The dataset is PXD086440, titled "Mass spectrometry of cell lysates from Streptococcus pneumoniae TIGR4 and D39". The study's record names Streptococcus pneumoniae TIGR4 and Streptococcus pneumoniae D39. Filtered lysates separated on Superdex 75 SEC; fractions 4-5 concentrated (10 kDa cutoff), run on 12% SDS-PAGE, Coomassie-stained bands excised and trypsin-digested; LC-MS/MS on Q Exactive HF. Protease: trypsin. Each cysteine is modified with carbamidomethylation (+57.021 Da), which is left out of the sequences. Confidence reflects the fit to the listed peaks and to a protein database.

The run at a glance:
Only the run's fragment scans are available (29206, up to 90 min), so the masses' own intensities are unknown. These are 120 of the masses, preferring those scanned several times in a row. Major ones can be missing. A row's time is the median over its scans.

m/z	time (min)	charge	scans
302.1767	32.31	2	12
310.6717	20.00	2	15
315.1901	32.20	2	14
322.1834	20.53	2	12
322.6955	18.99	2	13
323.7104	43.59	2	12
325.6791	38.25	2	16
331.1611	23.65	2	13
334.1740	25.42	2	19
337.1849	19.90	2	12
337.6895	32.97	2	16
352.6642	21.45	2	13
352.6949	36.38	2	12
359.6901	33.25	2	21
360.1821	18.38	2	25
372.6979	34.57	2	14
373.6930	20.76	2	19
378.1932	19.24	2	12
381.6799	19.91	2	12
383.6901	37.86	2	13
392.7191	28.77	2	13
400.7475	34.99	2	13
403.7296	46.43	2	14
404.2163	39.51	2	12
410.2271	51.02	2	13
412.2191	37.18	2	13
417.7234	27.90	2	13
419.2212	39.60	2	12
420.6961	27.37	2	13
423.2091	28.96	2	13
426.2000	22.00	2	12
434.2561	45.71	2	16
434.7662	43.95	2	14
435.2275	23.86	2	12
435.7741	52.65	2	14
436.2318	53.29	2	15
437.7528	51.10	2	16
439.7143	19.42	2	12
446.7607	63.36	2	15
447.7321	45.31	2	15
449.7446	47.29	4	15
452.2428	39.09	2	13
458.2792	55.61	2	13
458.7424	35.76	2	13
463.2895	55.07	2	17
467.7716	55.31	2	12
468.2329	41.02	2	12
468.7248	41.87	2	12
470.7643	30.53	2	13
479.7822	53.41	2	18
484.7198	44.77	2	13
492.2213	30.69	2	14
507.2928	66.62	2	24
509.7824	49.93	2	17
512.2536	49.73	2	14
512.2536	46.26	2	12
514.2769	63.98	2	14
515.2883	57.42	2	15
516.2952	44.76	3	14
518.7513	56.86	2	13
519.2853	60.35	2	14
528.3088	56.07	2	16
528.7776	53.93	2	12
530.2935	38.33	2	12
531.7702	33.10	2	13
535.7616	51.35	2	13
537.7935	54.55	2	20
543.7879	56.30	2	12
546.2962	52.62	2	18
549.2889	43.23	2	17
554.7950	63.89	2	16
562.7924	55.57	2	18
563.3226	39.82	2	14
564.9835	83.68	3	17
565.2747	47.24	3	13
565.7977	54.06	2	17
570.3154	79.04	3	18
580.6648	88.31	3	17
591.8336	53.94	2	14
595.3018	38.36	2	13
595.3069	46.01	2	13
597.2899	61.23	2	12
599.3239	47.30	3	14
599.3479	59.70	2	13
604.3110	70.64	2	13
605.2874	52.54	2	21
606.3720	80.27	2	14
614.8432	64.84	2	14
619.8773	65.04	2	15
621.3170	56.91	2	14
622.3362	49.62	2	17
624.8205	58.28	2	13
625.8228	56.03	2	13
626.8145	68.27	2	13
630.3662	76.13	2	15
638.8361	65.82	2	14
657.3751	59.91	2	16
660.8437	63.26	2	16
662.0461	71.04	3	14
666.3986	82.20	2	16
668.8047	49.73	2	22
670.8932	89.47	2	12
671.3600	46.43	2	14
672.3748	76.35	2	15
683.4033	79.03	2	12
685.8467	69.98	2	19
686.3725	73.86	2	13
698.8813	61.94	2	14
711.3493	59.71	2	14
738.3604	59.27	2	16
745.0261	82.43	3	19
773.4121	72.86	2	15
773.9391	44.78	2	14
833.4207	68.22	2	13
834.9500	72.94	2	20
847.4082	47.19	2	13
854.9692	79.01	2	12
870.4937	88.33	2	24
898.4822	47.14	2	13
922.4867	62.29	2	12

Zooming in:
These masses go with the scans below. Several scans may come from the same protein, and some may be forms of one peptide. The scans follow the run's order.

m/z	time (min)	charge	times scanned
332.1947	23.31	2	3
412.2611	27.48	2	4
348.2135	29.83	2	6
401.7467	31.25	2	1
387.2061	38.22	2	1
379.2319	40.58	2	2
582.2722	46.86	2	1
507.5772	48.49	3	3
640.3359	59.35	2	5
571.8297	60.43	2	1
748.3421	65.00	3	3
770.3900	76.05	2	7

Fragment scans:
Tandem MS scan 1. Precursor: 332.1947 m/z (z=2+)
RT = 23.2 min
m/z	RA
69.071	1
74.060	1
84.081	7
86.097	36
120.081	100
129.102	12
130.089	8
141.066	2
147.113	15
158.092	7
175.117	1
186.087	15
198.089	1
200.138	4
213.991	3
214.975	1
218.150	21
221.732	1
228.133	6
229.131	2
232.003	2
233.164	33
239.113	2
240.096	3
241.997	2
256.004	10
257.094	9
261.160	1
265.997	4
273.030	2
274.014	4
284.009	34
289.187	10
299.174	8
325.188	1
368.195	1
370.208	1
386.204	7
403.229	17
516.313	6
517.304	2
Peak labels: -
Best hit: unassigned

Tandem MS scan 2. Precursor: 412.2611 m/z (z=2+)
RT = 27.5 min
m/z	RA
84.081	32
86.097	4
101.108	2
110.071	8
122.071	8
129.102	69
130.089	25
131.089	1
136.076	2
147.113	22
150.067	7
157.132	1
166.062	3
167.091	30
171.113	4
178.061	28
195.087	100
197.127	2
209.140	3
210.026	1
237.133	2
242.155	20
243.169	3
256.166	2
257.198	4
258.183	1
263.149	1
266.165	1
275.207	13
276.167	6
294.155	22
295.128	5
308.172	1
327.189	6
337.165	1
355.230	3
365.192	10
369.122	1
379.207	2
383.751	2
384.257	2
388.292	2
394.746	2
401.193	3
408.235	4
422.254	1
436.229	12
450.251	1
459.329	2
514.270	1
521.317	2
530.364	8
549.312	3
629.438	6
Peak labels:
- 147.113: y1
- 275.207: y2
- 388.292: y3
- 459.329: y4
- 530.364: y5
- 629.438: y6
- 383.751: y7(2+)
- 195.087: b2
- 294.155: b3
- 365.192: b4
- 436.229: b5
- 549.312: b6
- 129.102: y1-H2O
- 257.198: y2-H2O
- 258.183: y2-NH3
- 167.091: a2
- 266.165: a3
- 408.235: a5
- 521.317: a6
- 171.113: internal VA
- 209.140: internal HV-CO
- 237.133: internal HV
- 256.166: internal AAL
- 308.172: internal HVA
- 379.207: internal HVAA
- 384.257: internal AALK
- 84.081: K-NH3 immonium
- 86.097: L/I immonium
- 101.108: K immonium
- 110.071: H immonium
Best hit: GHVAALKK - 0.99

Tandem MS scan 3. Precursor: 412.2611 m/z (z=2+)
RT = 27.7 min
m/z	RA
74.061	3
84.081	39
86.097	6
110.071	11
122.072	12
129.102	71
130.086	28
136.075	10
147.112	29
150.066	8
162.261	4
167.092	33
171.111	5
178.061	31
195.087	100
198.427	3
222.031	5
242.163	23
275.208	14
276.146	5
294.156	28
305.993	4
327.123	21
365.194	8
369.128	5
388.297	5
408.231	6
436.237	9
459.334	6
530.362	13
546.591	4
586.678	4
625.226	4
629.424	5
Same precursor as scan 2 and at about the same time. The peaks in common include that scan's b4, b5, y1, y2, y3, y4, y5 and y6.
Peak labels:
- 147.112: y1
- 275.208: y2
- 388.297: y3
- 459.334: y4
- 530.362: y5
- 629.424: y6
- 195.087: b2
- 294.156: b3
- 365.194: b4
- 436.237: b5
- 129.102: y1-H2O
- 130.086: y1-NH3
- 276.146: b3-H2O
- 167.092: a2
- 171.111: internal VA
- 84.081: K-NH3 immonium
- 86.097: L/I immonium
- 110.071: H immonium
Best hit: GHVAALKK - 0.99

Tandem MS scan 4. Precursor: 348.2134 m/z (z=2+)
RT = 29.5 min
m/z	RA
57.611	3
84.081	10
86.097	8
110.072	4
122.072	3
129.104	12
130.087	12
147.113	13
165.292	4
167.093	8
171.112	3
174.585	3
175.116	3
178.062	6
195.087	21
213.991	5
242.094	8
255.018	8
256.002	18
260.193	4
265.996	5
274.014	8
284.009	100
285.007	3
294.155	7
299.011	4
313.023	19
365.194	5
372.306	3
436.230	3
Compared with scan 2, this peptide measures about 128.10 Da lighter. Shared peaks include that scan's b2, b3, b4, b5 and y1. Moved by the same mass: that scan's y3 to 260.193 (y2 here).
Peak labels:
- 147.113: y1
- 260.193: y2
- 195.087: b2
- 294.155: b3
- 365.194: b4
- 436.230: b5
- 129.104: y1-H2O
- 130.087: y1-NH3
- 167.093: a2
- 84.081: K-NH3 immonium
- 86.097: L/I immonium
- 110.072: H immonium
Best hit: GHVAALK - 0.99

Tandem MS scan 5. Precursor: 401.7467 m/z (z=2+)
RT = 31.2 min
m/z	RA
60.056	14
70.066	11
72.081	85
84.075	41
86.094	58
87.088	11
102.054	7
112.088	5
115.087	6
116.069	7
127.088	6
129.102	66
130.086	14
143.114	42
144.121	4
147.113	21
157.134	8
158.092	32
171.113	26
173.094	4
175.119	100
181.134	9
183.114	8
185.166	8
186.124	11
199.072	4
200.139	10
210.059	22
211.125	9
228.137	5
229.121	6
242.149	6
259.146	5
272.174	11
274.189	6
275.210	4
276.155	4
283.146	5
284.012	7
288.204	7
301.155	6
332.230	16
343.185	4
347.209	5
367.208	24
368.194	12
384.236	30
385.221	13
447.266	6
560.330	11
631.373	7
Peak labels: -
Best hit: unassigned

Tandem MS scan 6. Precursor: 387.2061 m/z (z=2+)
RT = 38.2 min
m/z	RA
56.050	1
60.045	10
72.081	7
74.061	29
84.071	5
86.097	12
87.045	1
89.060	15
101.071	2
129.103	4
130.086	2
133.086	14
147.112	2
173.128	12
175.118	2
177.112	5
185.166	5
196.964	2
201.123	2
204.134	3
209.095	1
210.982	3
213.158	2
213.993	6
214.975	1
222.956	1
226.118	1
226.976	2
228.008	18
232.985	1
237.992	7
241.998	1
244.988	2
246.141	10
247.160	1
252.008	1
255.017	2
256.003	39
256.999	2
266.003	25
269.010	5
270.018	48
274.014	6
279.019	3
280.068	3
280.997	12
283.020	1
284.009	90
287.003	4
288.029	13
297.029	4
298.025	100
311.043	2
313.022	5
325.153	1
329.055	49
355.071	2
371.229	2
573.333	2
Peak labels: -
Best hit: none found

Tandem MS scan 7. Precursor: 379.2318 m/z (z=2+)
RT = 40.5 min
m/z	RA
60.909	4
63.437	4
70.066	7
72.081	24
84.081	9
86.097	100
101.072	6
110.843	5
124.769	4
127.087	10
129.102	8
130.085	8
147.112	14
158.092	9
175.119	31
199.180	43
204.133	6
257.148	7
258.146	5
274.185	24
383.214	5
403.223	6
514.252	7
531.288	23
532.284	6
Peak labels: -
Best hit: unidentified

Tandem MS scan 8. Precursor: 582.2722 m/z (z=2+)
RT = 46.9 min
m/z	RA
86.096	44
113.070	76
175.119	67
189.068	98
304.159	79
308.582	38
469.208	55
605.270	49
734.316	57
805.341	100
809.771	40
Peak labels:
- 175.119: y1
- 304.159: y2
- 189.068: b2
Best hit: GMVAAEVSDER - 0.90

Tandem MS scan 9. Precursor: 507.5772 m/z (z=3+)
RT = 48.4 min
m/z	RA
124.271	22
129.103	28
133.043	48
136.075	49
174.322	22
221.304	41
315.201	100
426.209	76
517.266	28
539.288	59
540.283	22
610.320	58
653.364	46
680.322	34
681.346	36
Peak labels:
- 315.201: y3
- 517.266: y5
- 680.322: y6
- 426.209: b4
- 539.288: b5
- 610.320: b6
- 129.103: y1-H2O
- 133.043: C(cam) immonium
- 136.075: Y immonium
Best hit: RPGDIAACYSDPAK - 0.90

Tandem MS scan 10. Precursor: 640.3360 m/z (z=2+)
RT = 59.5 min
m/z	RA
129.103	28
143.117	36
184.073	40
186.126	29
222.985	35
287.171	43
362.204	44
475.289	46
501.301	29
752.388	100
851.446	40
Peak labels:
- 362.204: y4
- 475.289: y5
- 752.388: y7
- 851.446: y8
- 129.103: y1-H2O
- 287.171: y3-H2O
- 184.073: b3-H2O
Best hit: GSGLNVYNLGTGK - 0.90

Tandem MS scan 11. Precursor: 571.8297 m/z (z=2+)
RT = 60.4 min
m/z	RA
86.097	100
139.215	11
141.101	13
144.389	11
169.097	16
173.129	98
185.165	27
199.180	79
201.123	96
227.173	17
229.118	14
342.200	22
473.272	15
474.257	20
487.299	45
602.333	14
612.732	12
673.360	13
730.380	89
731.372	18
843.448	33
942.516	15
Peak labels:
- 487.299: y5
- 602.333: y6
- 673.360: y7
- 730.380: y8
- 201.123: b2
- 173.129: a2
- 86.097: L/I immonium
Best hit: SIVIGADAAGLR - 0.90

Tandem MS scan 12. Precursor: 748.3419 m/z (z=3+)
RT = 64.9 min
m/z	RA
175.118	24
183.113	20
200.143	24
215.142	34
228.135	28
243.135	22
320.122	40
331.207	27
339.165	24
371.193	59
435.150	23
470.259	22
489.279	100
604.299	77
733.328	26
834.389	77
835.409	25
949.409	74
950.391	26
Peak labels:
- 175.118: y1
- 331.207: y3
- 489.279: y5
- 604.299: y6
- 834.389: y8
- 949.409: y9
- 243.135: b2
- 371.193: b3
- 470.259: b4
- 215.142: a2
- 228.135: internal QV
- 320.122: internal FGD
- 435.150: internal FGDD
Best hit: LEQVQVFGDDYDTEDGTGVR - 0.90

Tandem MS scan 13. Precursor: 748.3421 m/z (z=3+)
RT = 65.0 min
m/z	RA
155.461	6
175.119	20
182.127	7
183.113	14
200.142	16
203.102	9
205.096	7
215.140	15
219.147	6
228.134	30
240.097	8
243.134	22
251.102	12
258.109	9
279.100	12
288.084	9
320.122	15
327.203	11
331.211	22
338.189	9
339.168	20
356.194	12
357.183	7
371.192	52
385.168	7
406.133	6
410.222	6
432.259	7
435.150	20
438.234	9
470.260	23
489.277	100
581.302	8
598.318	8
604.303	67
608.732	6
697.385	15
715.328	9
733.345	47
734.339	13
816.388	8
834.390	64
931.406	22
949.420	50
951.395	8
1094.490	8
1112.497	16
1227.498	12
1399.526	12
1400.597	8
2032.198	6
The same precursor as scan 12 and at about the same time. Shared peaks include scan 12's b3, b4, y1, y3, y5, y6, y8 and y9.
Peak labels:
- 175.119: y1
- 331.211: y3
- 432.259: y4
- 489.277: y5
- 604.303: y6
- 733.345: y7
- 834.390: y8
- 949.420: y9
- 1112.497: y10
- 1227.498: y11
- 243.134: b2
- 371.192: b3
- 470.260: b4
- 598.318: b5
- 697.385: b6
- 715.328: y7-H2O
- 816.388: y8-H2O
- 931.406: y9-H2O
- 215.140: a2
- 205.096: internal FG
- 228.134: internal QV
- 240.097: internal EQ-H2O
- 258.109: internal EQ
- 288.084: internal GDD
- 320.122: internal FGD
- 327.203: internal VQV
- 356.194: internal QVQ
- 435.150: internal FGDD
Best hit: LEQVQVFGDDYDTEDGTGVR - 0.99

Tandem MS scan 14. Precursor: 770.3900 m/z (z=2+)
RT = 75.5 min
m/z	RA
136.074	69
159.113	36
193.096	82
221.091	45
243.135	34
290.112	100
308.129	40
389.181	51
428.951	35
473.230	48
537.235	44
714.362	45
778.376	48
Peak labels:
- 537.235: y4
- 778.376: y6
- 221.091: b2
- 308.129: b3
- 290.112: b3-H2O
- 389.181: b4-H2O
- 193.096: a2
- 243.135: internal LE
- 136.074: Y immonium
Best hit: GYSVLEIIQNM(+15.99)EK - 0.90

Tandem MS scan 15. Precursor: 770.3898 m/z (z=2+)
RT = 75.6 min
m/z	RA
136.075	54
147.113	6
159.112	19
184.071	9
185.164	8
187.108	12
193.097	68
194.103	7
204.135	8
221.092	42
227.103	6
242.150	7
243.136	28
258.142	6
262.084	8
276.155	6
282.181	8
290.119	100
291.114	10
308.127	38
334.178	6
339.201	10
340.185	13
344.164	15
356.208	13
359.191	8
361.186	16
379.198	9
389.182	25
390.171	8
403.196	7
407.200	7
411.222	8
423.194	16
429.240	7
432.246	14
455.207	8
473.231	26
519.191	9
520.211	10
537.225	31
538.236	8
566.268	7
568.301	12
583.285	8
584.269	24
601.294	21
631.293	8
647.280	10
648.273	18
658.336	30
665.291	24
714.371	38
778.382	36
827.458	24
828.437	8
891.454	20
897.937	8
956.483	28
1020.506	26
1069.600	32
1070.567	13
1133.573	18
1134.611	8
Same precursor as scan 14 and at about the same time. Shared peaks include that scan's b2, b3, y4 and y6.
Peak labels:
- 147.113: y1
- 276.155: y2
- 423.194: y3
- 537.225: y4
- 665.291: y5
- 778.382: y6
- 891.454: y7
- 1020.506: y8
- 1133.573: y9
- 221.092: b2
- 308.127: b3
- 407.200: b4
- 258.142: y2-H2O
- 359.191: y3-CH4SO
- 520.211: y4-NH3
- 601.294: y5-CH4SO
- 647.280: y5-H2O
- 648.273: y5-NH3
- 827.458: y7-CH4SO
- 290.119: b3-H2O
- 389.182: b4-H2O
- 193.097: a2
- 379.198: a4
- 159.112: internal SV-CO
- 187.108: internal SV
- 242.150: internal IQ
- 243.136: internal LE
- 262.084: internal NM(+15.99)
- 136.075: Y immonium
Best hit: GYSVLEIIQNM(+15.99)EK - 0.99

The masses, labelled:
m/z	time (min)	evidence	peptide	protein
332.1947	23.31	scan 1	unassigned	-
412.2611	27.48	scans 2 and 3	GHVAALKK	galE-1
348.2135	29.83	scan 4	GHVAALK	galE-1
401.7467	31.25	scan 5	unassigned	-
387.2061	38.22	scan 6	unassigned	-
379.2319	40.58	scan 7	unassigned	-
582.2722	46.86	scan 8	GMVAAEVSDER	lacA
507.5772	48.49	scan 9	RPGDIAACYSDPAK	galE-1
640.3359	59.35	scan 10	GSGLNVYNLGTGK	galE-1
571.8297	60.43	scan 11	SIVIGADAAGLR	lacA
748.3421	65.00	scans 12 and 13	LEQVQVFGDDYDTEDGTGVR	galE-1
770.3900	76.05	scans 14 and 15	GYSVLEIIQNM(+15.99)EK	galE-1

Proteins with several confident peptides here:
- Scans 2, 3, 4, 9, 10, 12, 13, 14 and 15: 6 peptides of UDP-glucose 4-epimerase (galE-1, A0A0H2ZN75). These scans cover residues 213-232, 243-250, 254-279 and 293-306 of its 339 residues.
- Scans 8 and 11: 2 peptides of Galactose-6-phosphate isomerase subunit LacA (lacA, Q04KC1). These scans cover residues 2-13 and 77-87 of its 141 residues.